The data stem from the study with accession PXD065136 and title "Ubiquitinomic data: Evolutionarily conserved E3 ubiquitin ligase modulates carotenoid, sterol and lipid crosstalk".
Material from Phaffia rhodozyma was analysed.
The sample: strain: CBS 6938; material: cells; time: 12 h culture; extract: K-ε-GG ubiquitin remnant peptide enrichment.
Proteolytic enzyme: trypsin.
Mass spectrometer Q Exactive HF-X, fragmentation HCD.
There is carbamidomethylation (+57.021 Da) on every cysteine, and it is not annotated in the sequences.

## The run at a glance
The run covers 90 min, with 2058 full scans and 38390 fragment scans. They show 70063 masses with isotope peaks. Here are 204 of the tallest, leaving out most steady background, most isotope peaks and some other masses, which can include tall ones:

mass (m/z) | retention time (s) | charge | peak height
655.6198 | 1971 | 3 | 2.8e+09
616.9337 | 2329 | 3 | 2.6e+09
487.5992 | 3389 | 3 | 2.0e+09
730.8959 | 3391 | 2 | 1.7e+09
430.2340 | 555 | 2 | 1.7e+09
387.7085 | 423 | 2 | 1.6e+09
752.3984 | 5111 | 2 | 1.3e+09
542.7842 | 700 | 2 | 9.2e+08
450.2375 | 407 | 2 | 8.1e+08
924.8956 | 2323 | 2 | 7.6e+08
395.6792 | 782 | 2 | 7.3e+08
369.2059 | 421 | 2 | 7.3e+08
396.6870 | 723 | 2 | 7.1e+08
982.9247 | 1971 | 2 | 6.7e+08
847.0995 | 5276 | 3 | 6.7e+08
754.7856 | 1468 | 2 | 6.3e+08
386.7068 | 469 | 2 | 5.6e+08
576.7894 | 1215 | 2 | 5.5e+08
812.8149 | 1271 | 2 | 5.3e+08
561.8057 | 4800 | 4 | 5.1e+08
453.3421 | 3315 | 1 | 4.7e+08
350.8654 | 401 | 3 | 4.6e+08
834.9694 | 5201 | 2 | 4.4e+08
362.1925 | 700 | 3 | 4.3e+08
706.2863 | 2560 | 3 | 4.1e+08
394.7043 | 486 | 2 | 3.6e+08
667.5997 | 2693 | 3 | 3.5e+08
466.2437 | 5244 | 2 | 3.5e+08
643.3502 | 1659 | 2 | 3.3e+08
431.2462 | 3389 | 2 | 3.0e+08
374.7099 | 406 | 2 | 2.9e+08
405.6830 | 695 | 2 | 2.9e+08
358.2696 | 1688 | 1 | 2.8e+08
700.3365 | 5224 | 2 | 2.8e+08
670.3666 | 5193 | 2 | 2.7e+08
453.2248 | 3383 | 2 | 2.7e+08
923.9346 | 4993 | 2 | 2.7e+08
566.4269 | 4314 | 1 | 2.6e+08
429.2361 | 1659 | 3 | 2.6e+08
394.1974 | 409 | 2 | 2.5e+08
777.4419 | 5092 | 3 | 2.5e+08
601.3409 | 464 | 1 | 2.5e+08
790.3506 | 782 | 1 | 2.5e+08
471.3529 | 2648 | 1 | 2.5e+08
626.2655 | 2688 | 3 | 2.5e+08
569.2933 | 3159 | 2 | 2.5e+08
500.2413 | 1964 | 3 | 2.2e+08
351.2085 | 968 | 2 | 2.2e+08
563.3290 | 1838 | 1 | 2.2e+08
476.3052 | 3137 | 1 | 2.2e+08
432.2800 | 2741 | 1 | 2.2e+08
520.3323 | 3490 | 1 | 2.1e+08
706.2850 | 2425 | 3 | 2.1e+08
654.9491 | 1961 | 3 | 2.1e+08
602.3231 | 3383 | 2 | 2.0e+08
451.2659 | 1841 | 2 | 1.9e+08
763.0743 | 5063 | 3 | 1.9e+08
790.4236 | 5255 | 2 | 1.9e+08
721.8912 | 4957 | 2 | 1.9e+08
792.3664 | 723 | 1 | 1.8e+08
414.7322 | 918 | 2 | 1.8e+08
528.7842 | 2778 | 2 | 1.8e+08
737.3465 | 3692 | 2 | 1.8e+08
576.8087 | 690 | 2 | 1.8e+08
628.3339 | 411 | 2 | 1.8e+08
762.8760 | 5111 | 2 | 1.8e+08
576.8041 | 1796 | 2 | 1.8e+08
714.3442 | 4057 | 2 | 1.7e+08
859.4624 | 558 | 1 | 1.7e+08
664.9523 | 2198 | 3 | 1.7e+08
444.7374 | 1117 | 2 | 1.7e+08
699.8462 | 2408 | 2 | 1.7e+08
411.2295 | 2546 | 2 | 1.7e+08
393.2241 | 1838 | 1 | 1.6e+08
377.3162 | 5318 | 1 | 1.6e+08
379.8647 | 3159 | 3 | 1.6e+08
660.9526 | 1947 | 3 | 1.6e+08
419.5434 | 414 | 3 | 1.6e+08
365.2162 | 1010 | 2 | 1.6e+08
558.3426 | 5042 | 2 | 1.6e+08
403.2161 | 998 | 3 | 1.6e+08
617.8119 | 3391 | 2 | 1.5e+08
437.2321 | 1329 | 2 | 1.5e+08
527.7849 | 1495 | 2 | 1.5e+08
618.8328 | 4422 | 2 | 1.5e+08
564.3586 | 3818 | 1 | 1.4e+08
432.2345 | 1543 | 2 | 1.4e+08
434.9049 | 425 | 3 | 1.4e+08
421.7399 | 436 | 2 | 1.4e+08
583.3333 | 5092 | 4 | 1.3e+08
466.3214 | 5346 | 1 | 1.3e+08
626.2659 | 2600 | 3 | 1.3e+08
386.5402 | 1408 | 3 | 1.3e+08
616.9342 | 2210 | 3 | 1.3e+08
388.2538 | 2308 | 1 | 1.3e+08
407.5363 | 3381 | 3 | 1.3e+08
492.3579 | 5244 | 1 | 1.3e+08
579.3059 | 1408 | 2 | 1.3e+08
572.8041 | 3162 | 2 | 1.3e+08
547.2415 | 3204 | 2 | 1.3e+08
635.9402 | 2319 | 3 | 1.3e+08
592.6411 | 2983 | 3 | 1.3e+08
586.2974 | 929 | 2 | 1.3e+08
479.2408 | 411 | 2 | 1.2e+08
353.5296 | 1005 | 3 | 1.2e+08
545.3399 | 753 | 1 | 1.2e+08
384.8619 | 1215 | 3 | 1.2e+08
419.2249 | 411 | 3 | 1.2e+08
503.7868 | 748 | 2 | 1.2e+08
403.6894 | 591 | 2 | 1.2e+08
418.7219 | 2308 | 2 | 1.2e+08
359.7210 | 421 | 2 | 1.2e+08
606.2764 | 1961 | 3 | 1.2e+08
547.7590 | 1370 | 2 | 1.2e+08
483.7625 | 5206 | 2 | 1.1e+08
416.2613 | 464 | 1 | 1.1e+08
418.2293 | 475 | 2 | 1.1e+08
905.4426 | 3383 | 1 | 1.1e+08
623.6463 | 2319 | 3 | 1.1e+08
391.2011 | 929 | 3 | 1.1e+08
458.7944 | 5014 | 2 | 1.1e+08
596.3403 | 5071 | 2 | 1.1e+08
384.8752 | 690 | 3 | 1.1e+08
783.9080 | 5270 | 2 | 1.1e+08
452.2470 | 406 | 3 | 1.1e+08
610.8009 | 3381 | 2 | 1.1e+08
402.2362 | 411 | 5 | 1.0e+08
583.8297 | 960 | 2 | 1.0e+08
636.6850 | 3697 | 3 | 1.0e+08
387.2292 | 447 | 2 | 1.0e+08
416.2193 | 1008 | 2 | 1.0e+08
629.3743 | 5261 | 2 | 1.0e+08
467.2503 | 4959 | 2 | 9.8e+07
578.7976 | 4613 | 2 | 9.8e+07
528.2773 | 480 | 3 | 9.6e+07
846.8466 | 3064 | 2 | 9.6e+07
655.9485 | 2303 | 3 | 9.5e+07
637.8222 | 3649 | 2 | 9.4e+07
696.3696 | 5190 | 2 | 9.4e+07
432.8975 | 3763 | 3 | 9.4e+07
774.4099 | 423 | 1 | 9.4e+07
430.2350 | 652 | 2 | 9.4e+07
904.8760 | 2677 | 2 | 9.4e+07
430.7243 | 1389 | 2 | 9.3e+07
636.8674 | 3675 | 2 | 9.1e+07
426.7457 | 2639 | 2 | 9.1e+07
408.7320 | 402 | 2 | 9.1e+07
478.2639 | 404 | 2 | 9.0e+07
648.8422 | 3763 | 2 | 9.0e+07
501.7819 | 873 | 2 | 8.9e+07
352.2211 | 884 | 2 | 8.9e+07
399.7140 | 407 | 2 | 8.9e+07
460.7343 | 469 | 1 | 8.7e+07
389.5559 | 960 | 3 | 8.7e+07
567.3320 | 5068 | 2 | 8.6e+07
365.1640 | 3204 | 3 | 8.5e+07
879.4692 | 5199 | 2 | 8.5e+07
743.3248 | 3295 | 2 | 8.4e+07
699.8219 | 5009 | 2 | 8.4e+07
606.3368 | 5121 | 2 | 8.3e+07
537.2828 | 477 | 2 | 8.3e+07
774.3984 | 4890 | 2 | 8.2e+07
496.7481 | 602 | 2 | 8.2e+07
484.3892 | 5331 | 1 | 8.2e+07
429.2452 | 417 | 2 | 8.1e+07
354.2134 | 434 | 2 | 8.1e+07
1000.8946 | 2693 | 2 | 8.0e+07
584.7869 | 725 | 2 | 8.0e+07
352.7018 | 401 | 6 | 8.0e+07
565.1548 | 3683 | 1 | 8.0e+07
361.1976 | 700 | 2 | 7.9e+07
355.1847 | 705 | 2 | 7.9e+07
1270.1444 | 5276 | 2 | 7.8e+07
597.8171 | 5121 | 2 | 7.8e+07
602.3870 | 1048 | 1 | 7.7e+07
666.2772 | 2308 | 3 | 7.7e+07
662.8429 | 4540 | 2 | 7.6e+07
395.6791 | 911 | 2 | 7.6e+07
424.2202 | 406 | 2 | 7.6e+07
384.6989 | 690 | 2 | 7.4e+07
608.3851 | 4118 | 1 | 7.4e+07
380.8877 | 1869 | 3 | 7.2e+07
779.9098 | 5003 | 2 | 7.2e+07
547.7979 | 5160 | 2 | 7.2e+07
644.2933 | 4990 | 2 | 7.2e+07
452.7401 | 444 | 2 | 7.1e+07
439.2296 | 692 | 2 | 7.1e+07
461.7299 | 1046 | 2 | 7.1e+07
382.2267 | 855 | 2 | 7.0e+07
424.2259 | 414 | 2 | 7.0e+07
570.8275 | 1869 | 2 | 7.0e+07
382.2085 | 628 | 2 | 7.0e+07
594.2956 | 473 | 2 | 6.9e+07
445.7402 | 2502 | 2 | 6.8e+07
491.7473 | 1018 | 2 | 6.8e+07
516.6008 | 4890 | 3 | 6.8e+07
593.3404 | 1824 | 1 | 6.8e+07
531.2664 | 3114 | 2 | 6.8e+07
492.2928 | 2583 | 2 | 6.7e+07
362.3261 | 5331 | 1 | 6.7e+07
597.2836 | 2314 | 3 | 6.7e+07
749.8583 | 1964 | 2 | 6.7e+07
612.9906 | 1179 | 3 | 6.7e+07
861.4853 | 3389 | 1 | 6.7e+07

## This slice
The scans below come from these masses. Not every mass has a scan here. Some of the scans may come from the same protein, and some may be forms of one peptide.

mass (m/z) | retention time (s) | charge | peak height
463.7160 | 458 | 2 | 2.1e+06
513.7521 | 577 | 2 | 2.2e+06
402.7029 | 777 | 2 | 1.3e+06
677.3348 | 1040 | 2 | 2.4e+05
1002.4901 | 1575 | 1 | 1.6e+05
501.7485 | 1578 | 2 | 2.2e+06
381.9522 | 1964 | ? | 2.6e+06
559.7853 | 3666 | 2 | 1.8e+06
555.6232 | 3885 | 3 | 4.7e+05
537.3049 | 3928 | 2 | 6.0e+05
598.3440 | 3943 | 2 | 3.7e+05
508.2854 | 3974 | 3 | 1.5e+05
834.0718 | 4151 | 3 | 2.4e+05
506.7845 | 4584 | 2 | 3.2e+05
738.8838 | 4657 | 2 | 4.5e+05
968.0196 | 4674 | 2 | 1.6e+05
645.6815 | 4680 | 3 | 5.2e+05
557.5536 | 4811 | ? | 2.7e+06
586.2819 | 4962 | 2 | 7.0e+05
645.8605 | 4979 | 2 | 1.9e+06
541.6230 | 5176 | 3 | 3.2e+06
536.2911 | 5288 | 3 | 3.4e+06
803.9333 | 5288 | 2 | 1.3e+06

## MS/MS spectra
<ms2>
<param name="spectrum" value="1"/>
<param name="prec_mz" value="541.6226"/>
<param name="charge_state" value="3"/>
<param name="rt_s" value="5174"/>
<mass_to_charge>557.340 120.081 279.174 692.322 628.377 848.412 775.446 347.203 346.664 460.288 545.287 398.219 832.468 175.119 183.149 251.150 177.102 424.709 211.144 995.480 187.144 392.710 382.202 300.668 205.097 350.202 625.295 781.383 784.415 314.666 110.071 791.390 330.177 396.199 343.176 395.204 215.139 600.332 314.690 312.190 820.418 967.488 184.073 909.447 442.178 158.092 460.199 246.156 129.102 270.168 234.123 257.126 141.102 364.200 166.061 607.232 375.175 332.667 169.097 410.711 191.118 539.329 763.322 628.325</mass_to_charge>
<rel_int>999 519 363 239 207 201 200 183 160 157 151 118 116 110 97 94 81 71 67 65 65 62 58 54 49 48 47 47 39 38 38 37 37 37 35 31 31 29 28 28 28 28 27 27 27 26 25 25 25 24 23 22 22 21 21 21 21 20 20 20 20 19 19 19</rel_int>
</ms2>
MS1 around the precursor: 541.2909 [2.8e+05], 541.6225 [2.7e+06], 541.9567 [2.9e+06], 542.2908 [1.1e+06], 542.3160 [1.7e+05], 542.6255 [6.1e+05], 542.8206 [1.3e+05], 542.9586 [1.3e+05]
Candidates, best first: {"LHFFM(+15.99)VGFAPLTAR": 0.99}
From: Tubulin beta chain (A0A0F7SSR5, Phaffia rhodozyma)
Peak labels:
557.34	y5
120.08	imm. F
279.17	y5++
692.32	b5
628.38	y6
848.41	b7
775.45	y7
347.20	y3
346.66	b5++
460.29	y4
545.29	b4
398.22	b3
832.47	y8
175.12	y1
183.15	internal-PL-CO
251.15	b2
177.10	internal-GF-CO
424.71	b7++
211.14	internal-PL
995.48	b8
187.14	internal-LT-CO
205.10	internal-GF
784.42	b7-CH4SO
110.07	imm. H
791.39	b6
330.18	y3-NH3
396.20	b6++
215.14	internal-LT
314.69	y6++
312.19	internal-PLT
820.42	a7
967.49	a8
442.18	internal-FFM(+15.99)
158.09	y1-NH3
246.16	y2
270.17	y5-H2O++
141.10	internal-AP-CO
169.10	internal-AP
539.33	y5-H2O
628.33	b5-CH4SO

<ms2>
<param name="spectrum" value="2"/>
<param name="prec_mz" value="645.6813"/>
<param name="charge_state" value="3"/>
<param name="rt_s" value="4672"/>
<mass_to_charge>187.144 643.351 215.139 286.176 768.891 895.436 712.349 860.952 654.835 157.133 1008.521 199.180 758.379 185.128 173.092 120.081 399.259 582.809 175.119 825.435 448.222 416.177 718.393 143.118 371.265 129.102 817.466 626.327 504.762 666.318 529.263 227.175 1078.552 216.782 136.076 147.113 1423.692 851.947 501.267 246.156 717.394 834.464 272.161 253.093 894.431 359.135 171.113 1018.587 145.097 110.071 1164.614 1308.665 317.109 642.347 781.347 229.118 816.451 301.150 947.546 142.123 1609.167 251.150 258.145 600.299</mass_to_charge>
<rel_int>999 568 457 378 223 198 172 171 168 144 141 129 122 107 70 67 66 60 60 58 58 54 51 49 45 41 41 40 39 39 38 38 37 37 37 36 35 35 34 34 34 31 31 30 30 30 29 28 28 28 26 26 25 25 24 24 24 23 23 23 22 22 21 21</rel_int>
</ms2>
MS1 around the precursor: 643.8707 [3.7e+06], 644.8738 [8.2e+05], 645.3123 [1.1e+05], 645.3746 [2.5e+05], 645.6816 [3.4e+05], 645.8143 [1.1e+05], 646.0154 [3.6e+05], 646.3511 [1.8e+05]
Candidates, best first: {"TIAIIDGSGVIHDPSGLNR": 0.99}
From: Ribonuclease H (A0A0F7SJW4, Phaffia rhodozyma)
Peak labels:
187.14	a2
643.35	y6
215.14	b2
286.18	b3
768.89	y15++
895.44	y8
712.35	y14++
860.95	y17++
654.84	y13++
157.13	internal-IA-CO
1008.52	y9
199.18	internal-II-CO
758.38	y7
185.13	internal-IA
399.26	b4
582.81	y11++
175.12	y1
825.44	y16++
448.22	y8++
143.12	internal-GL-CO
371.27	a4
626.33	y12++
504.76	y9++
227.18	internal-II
1423.69	y14
851.95	y17-H2O++
253.09	internal-HD
171.11	internal-GL
110.07	imm. H
1164.61	y11
1308.67	y13
317.11	internal-DGSG
229.12	internal-ID
301.15	internal-GSGV
251.15	internal-IH
258.15	internal-SGL

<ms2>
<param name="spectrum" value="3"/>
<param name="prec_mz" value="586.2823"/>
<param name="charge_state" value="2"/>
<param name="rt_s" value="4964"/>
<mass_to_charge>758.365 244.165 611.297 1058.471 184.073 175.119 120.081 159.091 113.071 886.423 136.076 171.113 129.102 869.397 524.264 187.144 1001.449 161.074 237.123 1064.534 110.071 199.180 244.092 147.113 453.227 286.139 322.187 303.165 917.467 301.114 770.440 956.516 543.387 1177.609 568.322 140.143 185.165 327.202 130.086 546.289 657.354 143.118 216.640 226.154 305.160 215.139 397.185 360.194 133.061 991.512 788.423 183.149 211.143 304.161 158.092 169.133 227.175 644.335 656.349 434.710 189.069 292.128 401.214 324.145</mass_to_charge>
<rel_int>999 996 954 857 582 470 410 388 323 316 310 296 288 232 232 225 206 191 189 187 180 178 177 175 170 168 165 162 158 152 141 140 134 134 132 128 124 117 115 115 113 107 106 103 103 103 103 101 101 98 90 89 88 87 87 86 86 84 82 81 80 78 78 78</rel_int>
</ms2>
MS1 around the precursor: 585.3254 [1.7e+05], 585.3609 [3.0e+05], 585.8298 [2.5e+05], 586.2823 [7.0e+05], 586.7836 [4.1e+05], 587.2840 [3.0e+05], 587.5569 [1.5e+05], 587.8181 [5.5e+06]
Candidates, best first: {"IGDQFSAMFR": 0.99}
From: Tubulin beta chain (A0A0F7SSR5, Phaffia rhodozyma)
Peak labels:
758.37	y6
611.30	y5
1058.47	y9
175.12	y1
120.08	imm. F
886.42	y7
171.11	b2
869.40	y7-NH3
524.26	y4
1001.45	y8
244.09	internal-DQ
453.23	y3
286.14	b3
322.19	y2
301.11	internal-GDQ
143.12	a2
305.16	y2-NH3
158.09	y1-NH3
434.71	y7-H2O++

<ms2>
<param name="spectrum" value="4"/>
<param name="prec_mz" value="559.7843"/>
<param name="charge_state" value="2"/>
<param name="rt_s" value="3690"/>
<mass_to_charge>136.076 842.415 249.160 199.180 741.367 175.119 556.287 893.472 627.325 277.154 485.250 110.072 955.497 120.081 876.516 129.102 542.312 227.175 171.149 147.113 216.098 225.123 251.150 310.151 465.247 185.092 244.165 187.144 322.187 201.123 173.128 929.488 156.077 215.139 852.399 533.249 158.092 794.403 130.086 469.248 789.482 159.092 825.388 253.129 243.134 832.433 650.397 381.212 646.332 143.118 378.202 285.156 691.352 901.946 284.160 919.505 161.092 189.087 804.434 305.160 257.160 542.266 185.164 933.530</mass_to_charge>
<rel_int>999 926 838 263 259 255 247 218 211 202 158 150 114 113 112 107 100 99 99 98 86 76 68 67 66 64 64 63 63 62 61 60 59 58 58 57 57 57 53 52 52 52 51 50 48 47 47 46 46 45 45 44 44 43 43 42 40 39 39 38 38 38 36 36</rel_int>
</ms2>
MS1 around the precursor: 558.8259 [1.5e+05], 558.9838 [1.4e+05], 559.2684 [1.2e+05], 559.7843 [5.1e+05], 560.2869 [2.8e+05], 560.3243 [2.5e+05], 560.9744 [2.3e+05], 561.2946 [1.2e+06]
Candidates, best first: {"YLTNAAYFR": 0.99}
From: Tubulin beta chain (A0A0F7SSR5, Phaffia rhodozyma)
Peak labels:
136.08	imm. Y
842.42	y7
249.16	a2
741.37	y6
175.12	y1
556.29	y4
627.33	y5
277.15	b2
485.25	y3
955.50	y8
120.08	imm. F
216.10	internal-TN
187.14	internal-LT-CO
322.19	y2
215.14	internal-LT
158.09	y1-NH3
469.25	y8-H2O++
825.39	y7-NH3
378.20	b3
305.16	y2-NH3

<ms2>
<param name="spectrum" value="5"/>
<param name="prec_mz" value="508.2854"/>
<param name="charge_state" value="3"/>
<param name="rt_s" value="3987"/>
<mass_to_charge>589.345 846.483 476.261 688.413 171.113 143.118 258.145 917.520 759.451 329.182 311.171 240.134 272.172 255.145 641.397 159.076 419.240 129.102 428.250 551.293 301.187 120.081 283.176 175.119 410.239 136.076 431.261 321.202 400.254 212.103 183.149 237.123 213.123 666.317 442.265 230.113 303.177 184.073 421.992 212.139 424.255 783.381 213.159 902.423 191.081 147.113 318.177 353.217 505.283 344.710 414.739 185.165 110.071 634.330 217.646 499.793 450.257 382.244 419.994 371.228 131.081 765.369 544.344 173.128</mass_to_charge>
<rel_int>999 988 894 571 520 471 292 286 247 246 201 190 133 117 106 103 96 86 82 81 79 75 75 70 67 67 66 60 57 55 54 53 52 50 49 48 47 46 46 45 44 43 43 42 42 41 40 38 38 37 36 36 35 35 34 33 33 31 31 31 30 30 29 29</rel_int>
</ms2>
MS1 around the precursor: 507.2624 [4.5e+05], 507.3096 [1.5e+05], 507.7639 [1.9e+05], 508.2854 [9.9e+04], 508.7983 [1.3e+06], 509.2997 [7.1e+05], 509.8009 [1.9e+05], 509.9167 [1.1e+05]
Candidates, best first: {"AGIAHTTMVPILGNK": 0.90}
From: Eisosome component PIL1/LSP1 (A0A0F7SFT6, Phaffia rhodozyma)
Peak labels:
641.40	y6
129.10	y1-H2O
551.29	b6
431.26	y4
321.20	y6++
783.38	b8
147.11	y1
318.18	y3
110.07	imm. H
634.33	b7-H2O
131.08	y2++
765.37	b8-H2O
544.34	y5
Probable co-eluting peptide: VASAVLGFPR/2 at m/z 508.80, with b2 171.11, y1 175.12, b3 258.15, y2 272.17, b4 329.18, y3 419.24, b5 428.25, y4 476.26, y5 589.35, y6 688.41, y7 759.45, y8 846.48, y9 917.52

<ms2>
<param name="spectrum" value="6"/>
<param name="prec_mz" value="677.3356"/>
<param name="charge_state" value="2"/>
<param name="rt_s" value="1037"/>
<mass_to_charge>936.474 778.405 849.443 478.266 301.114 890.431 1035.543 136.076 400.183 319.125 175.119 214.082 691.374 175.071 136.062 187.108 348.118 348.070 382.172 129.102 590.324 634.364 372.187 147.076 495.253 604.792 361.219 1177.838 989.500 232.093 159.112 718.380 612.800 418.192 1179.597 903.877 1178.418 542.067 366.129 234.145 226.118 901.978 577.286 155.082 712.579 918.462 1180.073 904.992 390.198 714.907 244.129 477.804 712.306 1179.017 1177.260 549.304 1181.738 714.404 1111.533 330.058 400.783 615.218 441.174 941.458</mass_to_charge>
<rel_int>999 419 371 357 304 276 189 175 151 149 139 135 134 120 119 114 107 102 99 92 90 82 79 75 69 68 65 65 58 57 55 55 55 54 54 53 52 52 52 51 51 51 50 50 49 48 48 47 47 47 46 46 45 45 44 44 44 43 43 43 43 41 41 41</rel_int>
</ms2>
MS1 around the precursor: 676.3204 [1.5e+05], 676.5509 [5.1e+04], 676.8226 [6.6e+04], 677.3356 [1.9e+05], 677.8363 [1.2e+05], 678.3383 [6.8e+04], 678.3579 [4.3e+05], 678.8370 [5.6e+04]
Candidates, best first: {"SSGSVSASTTQSVR": 0.99}
From: Ribonuclease H (A0A0F7SJW4, Phaffia rhodozyma)
Peak labels:
936.47	y9
778.41	y7
849.44	y8
301.11	b4-H2O
1035.54	y10
400.18	b5-H2O
319.13	b4
175.12	y1
214.08	b3-H2O
691.37	y6
175.07	b2
187.11	internal-SV
590.32	y5
147.08	a2
361.22	y3
232.09	b3
159.11	internal-SV-CO
418.19	b5
1179.60	y12
226.12	internal-GSV-H2O
918.46	y9-H2O
390.20	a5
244.13	internal-GSV

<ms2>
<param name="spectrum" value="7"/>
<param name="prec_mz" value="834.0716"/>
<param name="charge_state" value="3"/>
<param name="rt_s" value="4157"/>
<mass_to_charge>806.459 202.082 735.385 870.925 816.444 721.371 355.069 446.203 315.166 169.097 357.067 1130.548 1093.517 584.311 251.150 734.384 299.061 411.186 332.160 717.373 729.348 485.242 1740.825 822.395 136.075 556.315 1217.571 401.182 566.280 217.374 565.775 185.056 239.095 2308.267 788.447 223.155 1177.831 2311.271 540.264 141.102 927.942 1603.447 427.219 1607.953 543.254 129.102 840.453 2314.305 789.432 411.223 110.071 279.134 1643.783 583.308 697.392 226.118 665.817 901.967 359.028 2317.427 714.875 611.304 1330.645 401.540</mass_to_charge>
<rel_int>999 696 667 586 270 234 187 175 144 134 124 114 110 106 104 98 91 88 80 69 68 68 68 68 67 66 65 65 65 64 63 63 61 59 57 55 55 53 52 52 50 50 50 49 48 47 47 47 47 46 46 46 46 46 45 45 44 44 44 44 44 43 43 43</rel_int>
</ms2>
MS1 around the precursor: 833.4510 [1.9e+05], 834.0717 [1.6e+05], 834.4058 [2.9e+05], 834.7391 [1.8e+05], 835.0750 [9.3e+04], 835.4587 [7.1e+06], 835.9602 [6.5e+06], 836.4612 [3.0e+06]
Candidates, best first: {"SNLPAYNPPTDLSPQEHVEYTK": 0.90}
From: Ribonuclease H (A0A0F7SJW4, Phaffia rhodozyma)
Peak labels:
202.08	b2
870.93	y15++
446.20	internal-PAYN
315.17	b3
1130.55	y9
1093.52	y19++
411.19	internal-PPTD
332.16	internal-PAY
729.35	y19+++
1740.83	y15
822.40	y14++
136.08	imm. Y
1217.57	y10
566.28	y9++ isotope
565.78	y9++
185.06	b2-NH3
540.26	y4
927.94	y16++
427.22	internal-PTDL
543.25	internal-PAYNP
129.10	y1-H2O
411.22	y3
110.07	imm. H
1643.78	y14
611.30	internal-PPTDLS
1330.65	y11

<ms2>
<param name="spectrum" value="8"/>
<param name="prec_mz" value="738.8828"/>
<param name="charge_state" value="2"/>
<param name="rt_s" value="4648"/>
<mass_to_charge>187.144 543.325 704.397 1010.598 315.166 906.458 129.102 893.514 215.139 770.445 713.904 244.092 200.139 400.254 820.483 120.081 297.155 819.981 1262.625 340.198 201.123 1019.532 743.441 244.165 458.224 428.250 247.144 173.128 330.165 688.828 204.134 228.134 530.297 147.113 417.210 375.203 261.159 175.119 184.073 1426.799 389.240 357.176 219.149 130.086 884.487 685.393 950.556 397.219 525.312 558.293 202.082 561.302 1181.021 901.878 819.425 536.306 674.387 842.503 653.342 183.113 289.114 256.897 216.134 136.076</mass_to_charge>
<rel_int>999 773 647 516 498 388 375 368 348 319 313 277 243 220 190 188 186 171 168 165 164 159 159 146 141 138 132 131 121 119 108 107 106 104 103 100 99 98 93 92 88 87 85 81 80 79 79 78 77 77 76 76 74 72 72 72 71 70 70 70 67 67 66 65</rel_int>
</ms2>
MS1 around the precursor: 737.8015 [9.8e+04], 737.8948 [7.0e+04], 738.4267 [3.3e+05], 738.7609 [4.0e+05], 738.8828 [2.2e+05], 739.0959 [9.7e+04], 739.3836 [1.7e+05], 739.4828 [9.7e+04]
Candidates, best first: {"TIDQISDPAFLEK": 0.99}
From: Ribonuclease H (A0A0F7SJW4, Phaffia rhodozyma)
Peak labels:
187.14	a2
704.40	y6
906.46	y8
129.10	y1-H2O
215.14	b2
120.08	imm. F
1262.63	y11
1019.53	y9
458.22	b4
330.17	b3
147.11	y1
389.24	y3
357.18	internal-IDQ
130.09	y1-NH3
558.29	internal-PAFLE
819.43	y7
536.31	y4

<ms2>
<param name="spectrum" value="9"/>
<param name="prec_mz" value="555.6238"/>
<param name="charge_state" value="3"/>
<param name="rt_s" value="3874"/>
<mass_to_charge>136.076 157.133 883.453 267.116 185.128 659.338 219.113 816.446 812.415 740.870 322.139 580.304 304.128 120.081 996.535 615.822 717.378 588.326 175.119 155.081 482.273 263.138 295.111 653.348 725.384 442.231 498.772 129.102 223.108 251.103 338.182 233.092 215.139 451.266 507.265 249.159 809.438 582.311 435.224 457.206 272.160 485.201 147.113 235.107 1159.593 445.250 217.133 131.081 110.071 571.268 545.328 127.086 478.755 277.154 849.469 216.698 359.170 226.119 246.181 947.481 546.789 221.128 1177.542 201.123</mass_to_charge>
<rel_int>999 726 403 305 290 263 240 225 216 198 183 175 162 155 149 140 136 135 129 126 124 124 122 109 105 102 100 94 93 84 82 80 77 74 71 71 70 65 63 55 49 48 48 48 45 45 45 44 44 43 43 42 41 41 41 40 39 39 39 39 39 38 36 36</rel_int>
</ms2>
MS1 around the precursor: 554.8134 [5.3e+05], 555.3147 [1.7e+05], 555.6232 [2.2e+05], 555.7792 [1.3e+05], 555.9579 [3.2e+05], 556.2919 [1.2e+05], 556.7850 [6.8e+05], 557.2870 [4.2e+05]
Candidates, best first: {"ALYSAYIASHHLYR": 0.99}
From: Ribonuclease H (A0A0F7SJW4, Phaffia rhodozyma)
Peak labels:
136.08	imm. Y
157.13	a2
883.45	y7
185.13	b2
659.34	y11++
812.42	y6
740.87	y12++
322.14	internal-YSA
580.30	y9++
304.13	internal-YSA-H2O
996.54	y8
615.82	y10++
588.33	y4
175.12	y1
725.38	y5
442.23	y7++
498.77	y8++
223.11	internal-YS-CO
251.10	internal-YS
338.18	y2
233.09	internal-YS-H2O
451.27	y3
249.16	internal-LY-CO
435.22	b4
272.16	internal-IAS
485.20	internal-YSAY
235.11	internal-AY
1159.59	y9
110.07	imm. H
277.15	internal-LY

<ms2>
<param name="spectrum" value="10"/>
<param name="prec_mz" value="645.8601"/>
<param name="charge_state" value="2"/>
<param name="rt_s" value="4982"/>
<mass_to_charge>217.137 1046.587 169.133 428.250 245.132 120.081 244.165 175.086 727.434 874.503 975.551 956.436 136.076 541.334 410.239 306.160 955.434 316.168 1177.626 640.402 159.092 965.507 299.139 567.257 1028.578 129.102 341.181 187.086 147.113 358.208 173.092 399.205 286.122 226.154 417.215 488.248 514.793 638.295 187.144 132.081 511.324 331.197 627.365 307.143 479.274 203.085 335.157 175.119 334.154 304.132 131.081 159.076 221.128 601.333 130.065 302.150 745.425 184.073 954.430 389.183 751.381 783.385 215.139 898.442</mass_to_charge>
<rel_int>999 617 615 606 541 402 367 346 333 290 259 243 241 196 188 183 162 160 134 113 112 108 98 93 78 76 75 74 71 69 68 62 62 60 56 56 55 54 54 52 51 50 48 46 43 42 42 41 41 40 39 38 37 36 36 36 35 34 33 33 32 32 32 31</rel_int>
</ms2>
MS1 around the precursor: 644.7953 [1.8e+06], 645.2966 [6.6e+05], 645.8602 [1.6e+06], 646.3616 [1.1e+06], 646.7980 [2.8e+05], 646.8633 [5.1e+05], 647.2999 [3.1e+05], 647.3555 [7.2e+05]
Candidates, best first: {"IMATFSVLPSPK": 0.99}
From: Tubulin beta chain (A0A0F7SSR5, Phaffia rhodozyma)
Peak labels:
217.14	a2
1046.59	y10
428.25	y4
245.13	b2
120.08	imm. F
244.17	y2
727.43	y7
874.50	y8
975.55	y9
541.33	y5
410.24	y4-H2O
316.17	b3
1177.63	y11
640.40	y6
1028.58	y10-H2O
129.10	y1-H2O
147.11	y1
173.09	internal-AT
399.21	b4-H2O
286.12	internal-MAT-H2O
226.15	y2-H2O
417.22	b4
514.79	y10-H2O++
331.20	y3
479.27	y9-H2O++
203.09	internal-MA
304.13	internal-MAT
Probable co-eluting peptide: SASFFLAPYCK/2 at m/z 645.81, with b2 159.08, y2 307.14, y4 567.26, y5 638.30, y6 751.38, y7 898.44

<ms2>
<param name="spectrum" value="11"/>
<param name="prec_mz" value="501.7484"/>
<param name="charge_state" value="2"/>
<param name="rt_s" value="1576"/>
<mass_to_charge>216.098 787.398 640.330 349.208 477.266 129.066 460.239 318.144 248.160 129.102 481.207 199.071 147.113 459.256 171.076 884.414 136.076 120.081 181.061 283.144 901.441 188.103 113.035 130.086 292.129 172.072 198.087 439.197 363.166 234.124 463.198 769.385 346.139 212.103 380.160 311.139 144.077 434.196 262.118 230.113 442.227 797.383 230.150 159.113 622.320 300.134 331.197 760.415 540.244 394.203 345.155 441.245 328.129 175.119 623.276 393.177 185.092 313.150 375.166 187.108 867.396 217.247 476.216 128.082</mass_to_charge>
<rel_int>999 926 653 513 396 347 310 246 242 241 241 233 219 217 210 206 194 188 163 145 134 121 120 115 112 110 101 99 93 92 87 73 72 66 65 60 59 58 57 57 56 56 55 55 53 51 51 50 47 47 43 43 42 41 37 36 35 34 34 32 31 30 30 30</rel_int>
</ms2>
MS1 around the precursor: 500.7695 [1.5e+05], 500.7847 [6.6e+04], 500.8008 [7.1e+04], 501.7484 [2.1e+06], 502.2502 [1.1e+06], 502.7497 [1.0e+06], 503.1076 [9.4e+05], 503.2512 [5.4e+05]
Candidates, best first: {"TNFYQTTK": 0.99}
From: Ribonuclease H (A0A0F7SJW4, Phaffia rhodozyma)
Peak labels:
216.10	b2
787.40	y6
640.33	y5
349.21	y3
477.27	y4
460.24	y4-NH3
248.16	y2
129.10	y1-H2O
199.07	b2-NH3
147.11	y1
459.26	y4-H2O
884.41	y7-NH3
136.08	imm. Y
120.08	imm. F
283.14	internal-FY-CO
901.44	y7
188.10	a2
130.09	y1-NH3
292.13	internal-YQ
198.09	b2-H2O
439.20	internal-FYQ
363.17	b3
234.12	internal-NF-CO
769.39	y6-H2O
346.14	b3-NH3
212.10	internal-QT-H2O
311.14	internal-FY
262.12	internal-NF
230.11	internal-QT
230.15	y2-H2O
622.32	y5-H2O
331.20	y3-H2O
540.24	internal-FYQT
394.20	y6++
345.16	b3-H2O
393.18	internal-YQT
375.17	internal-YQT-H2O

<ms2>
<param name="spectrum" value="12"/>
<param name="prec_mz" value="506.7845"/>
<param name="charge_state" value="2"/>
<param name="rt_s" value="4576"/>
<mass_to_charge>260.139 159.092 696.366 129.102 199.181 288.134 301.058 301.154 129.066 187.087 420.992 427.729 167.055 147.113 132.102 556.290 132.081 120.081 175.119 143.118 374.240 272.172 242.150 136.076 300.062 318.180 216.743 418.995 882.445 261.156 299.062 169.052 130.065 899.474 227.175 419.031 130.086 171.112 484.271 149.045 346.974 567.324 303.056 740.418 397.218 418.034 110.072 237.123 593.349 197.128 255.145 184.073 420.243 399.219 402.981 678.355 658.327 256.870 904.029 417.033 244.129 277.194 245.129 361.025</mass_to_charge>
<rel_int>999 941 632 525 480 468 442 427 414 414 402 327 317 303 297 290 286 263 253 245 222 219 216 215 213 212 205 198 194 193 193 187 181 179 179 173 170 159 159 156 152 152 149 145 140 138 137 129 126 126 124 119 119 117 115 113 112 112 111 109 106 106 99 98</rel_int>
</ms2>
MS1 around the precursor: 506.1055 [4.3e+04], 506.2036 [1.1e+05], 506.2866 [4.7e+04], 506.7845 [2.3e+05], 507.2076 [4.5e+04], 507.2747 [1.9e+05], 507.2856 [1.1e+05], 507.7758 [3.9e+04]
Candidates, best first: {"LQIHTLCK": 0.70}
From: Mg2 transporter protein, CorA-like/Zinc transport protein ZntB (A0A0F7SKN3, Phaffia rhodozyma), if the peptide is right
Peak labels:
129.10	y1-H2O
147.11	y1
242.15	b2
882.45	y7-NH3
899.47	y7
130.09	y1-NH3
110.07	imm. H
593.35	b5
658.33	y5

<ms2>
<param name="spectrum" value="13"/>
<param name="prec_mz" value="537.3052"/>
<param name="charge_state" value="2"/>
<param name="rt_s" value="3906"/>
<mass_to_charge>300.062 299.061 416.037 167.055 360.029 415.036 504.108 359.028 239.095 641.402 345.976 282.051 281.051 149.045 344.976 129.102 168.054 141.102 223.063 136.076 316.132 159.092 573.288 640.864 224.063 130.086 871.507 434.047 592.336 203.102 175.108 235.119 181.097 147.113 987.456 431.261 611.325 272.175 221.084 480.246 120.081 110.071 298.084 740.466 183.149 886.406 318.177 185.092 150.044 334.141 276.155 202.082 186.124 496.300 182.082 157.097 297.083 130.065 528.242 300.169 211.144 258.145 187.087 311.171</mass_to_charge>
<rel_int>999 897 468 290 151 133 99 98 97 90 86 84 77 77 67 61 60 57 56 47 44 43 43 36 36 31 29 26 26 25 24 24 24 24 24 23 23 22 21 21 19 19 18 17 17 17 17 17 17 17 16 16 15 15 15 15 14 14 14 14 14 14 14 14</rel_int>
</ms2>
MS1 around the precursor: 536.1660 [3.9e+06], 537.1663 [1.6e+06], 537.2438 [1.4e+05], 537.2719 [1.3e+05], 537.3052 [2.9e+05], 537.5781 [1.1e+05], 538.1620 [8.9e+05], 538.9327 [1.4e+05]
Against scan 5, this peptide measures about 449.24 Da lighter. The peaks in common include that scan's y1, y3, y4 and y6. Moved by the same mass: scan 5's b8 to 334.14 (b3 here).
Candidates, best first: {"TTMVPILGNK": 0.90}
From: Eisosome component PIL1/LSP1 (A0A0F7SFT6, Phaffia rhodozyma)
Peak labels:
641.40	y6
129.10	y1-H2O
316.13	b3-H2O
130.09	y1-NH3
871.51	y8
203.10	b2
175.11	a2
147.11	y1
431.26	y4
740.47	y7
318.18	y3
185.09	b2-H2O
334.14	b3
300.17	y3-H2O

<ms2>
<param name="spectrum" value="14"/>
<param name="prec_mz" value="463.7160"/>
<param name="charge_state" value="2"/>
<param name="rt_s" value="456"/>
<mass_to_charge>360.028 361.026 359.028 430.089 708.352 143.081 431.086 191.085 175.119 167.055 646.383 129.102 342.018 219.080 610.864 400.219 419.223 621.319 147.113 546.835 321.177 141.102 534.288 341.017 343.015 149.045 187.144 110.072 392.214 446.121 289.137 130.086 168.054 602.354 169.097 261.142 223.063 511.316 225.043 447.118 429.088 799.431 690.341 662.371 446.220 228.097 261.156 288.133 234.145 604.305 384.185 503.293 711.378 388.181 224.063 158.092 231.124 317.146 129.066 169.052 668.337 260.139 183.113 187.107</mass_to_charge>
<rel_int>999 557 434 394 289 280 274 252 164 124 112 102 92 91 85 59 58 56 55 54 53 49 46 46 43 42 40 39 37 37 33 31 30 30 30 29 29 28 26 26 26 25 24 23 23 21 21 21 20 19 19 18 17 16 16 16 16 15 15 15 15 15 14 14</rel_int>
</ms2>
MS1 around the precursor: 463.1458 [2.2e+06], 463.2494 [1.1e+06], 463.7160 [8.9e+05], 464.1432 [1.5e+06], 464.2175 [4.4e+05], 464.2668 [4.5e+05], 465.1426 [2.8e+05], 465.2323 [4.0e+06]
Candidates, best first: {"SMSSAAASSK": 0.99}
From: Ribonuclease H (A0A0F7SJW4, Phaffia rhodozyma)
Peak labels:
708.35	y8
191.09	a2
129.10	y1-H2O
219.08	b2
621.32	y7
147.11	y1
321.18	y3
534.29	y6
392.21	y4
130.09	y1-NH3
690.34	y8-H2O
446.22	y5-NH3
234.15	y2

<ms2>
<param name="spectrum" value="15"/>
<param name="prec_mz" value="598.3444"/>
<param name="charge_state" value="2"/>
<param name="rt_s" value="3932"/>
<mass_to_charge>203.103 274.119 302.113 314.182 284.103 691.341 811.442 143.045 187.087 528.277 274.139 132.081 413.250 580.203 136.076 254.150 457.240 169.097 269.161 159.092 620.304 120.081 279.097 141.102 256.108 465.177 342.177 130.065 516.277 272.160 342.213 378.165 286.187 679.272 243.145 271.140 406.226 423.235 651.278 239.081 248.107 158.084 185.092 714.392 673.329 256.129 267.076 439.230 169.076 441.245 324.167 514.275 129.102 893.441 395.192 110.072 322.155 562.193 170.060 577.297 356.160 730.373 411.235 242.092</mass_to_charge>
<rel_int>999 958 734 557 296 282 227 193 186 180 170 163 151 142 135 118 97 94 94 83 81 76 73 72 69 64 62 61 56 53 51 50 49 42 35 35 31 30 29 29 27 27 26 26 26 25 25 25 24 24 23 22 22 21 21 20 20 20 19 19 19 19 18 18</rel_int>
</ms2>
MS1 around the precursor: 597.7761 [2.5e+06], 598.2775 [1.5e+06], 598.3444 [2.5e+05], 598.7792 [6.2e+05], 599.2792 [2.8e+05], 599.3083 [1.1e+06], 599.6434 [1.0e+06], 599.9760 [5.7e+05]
Candidates, best first: {"GTILPSLGANPR": 0.90}
From: Ribonuclease H (A0A0F7SJW4, Phaffia rhodozyma)
Peak labels:
314.18	y6++
811.44	y8
254.15	b3-H2O
272.16	b3
406.23	y8++
714.39	y7
514.28	y5

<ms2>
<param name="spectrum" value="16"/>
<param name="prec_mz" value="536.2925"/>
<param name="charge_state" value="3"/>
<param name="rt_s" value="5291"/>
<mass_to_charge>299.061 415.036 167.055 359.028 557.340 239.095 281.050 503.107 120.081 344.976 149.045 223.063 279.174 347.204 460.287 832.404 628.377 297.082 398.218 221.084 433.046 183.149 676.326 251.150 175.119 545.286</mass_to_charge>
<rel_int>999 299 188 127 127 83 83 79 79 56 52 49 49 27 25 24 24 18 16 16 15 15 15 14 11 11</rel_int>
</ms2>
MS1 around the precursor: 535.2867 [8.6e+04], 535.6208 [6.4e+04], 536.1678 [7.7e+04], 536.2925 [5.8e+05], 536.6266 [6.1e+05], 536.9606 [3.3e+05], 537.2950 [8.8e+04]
Against scan 1, this peptide measures about 15.99 Da lighter. The peaks in common include that scan's b3, b4, y1, y3, y4, y5, y5++ and y6. Moved by the same mass: scan 1's b5 to 676.33.
Candidates, best first: {"LHFFMVGFAPLTAR": 0.99}
From: Tubulin beta chain (A0A0F7SSR5, Phaffia rhodozyma)
Peak labels:
557.34	y5
120.08	imm. F
279.17	y5++
347.20	y3
460.29	y4
628.38	y6
398.22	b3
676.33	b5
251.15	b2
175.12	y1
545.29	b4

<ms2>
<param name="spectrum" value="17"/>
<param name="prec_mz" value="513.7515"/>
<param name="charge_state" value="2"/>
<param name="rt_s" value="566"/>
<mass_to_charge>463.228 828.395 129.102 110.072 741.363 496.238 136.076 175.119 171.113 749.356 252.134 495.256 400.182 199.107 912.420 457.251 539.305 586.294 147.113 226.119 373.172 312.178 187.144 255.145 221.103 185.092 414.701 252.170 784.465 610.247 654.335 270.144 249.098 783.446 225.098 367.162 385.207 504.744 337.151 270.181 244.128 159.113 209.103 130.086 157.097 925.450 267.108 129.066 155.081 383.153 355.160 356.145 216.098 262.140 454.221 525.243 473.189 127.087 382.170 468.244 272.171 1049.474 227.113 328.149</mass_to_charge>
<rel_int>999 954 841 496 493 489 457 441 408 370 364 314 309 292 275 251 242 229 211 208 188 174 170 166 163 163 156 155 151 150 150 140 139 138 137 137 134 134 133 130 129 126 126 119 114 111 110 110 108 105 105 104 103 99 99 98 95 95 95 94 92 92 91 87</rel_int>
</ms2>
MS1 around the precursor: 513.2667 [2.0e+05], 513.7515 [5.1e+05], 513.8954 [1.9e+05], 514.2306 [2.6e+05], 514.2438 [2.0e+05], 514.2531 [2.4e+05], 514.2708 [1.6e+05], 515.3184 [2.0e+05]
Candidates, best first: {"TPSSDNIHR": 0.99}
From: Ribonuclease H (A0A0F7SJW4, Phaffia rhodozyma)
Peak labels:
463.23	y8++
828.40	y7
110.07	imm. H
741.36	y6
175.12	y1
171.11	a2
199.11	b2
539.31	y4
373.17	b4
312.18	y2
414.70	y7++
654.34	y5
504.74	p-H2O++
925.45	y8
355.16	b4-H2O
454.22	y8-H2O++
Probable co-eluting peptide: EHSHHYYEGQPR/3 at m/z 513.90, with b2 267.11, y2 272.17, y4 457.25, y5 586.29, y6 749.36, y7 912.42, y8 1049.47

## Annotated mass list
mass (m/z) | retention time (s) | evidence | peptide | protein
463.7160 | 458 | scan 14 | SMSSAAASSK | Ribonuclease H (A0A0F7SJW4)
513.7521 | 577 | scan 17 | TPSSDNIHR | Ribonuclease H (A0A0F7SJW4)
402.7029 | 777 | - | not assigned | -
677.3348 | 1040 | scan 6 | SSGSVSASTTQSVR | Ribonuclease H (A0A0F7SJW4)
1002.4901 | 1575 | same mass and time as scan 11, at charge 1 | TNFYQTTK | Ribonuclease H (A0A0F7SJW4)
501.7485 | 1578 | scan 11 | TNFYQTTK | Ribonuclease H (A0A0F7SJW4)
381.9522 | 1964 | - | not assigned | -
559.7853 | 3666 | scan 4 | YLTNAAYFR | Tubulin beta chain (A0A0F7SSR5)
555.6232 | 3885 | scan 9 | ALYSAYIASHHLYR | Ribonuclease H (A0A0F7SJW4)
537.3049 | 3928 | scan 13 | TTMVPILGNK | Eisosome component PIL1/LSP1 (A0A0F7SFT6)
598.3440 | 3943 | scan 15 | GTILPSLGANPR | Ribonuclease H (A0A0F7SJW4)
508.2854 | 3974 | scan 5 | AGIAHTTMVPILGNK | Eisosome component PIL1/LSP1 (A0A0F7SFT6)
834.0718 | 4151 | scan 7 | SNLPAYNPPTDLSPQEHVEYTK | Ribonuclease H (A0A0F7SJW4)
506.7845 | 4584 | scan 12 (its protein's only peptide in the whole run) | LQIHTLCK (uncertain) | Mg2 transporter protein, CorA-like/Zinc transport protein ZntB (A0A0F7SKN3), if the peptide is right (rests on one peptide)
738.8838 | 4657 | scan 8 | TIDQISDPAFLEK | Ribonuclease H (A0A0F7SJW4)
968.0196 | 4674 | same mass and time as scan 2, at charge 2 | TIAIIDGSGVIHDPSGLNR | Ribonuclease H (A0A0F7SJW4)
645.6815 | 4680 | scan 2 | TIAIIDGSGVIHDPSGLNR | Ribonuclease H (A0A0F7SJW4)
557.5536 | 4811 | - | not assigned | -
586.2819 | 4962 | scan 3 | IGDQFSAMFR | Tubulin beta chain (A0A0F7SSR5)
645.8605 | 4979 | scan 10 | IMATFSVLPSPK | Tubulin beta chain (A0A0F7SSR5)
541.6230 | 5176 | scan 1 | LHFFM(+15.99)VGFAPLTAR | Tubulin beta chain (A0A0F7SSR5)
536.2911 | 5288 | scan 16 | LHFFMVGFAPLTAR | Tubulin beta chain (A0A0F7SSR5)
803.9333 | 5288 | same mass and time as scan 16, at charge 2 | LHFFMVGFAPLTAR | Tubulin beta chain (A0A0F7SSR5)

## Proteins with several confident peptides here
- Scans 1, 3, 4, 10 and 16: 4 peptides of Tubulin beta chain (A0A0F7SSR5, Phaffia rhodozyma). These scans cover residues 183-194, 283-296, 330-338 and 401-410 of its 468 residues.
- Scans 2, 6, 7, 8, 9, 11, 14, 15 and 17: 9 peptides of Ribonuclease H (A0A0F7SJW4, Phaffia rhodozyma). These scans cover residues 21-30, 731-739, 889-902, 909-930, 933-945, 1214-1221, 1311-1322, 1454-1472 and 1728-1741 of its 1764 residues.
- Scans 5 and 13: 2 peptides of Eisosome component PIL1/LSP1 (A0A0F7SFT6, Phaffia rhodozyma). These scans cover residues 9-23 of its 772 residues.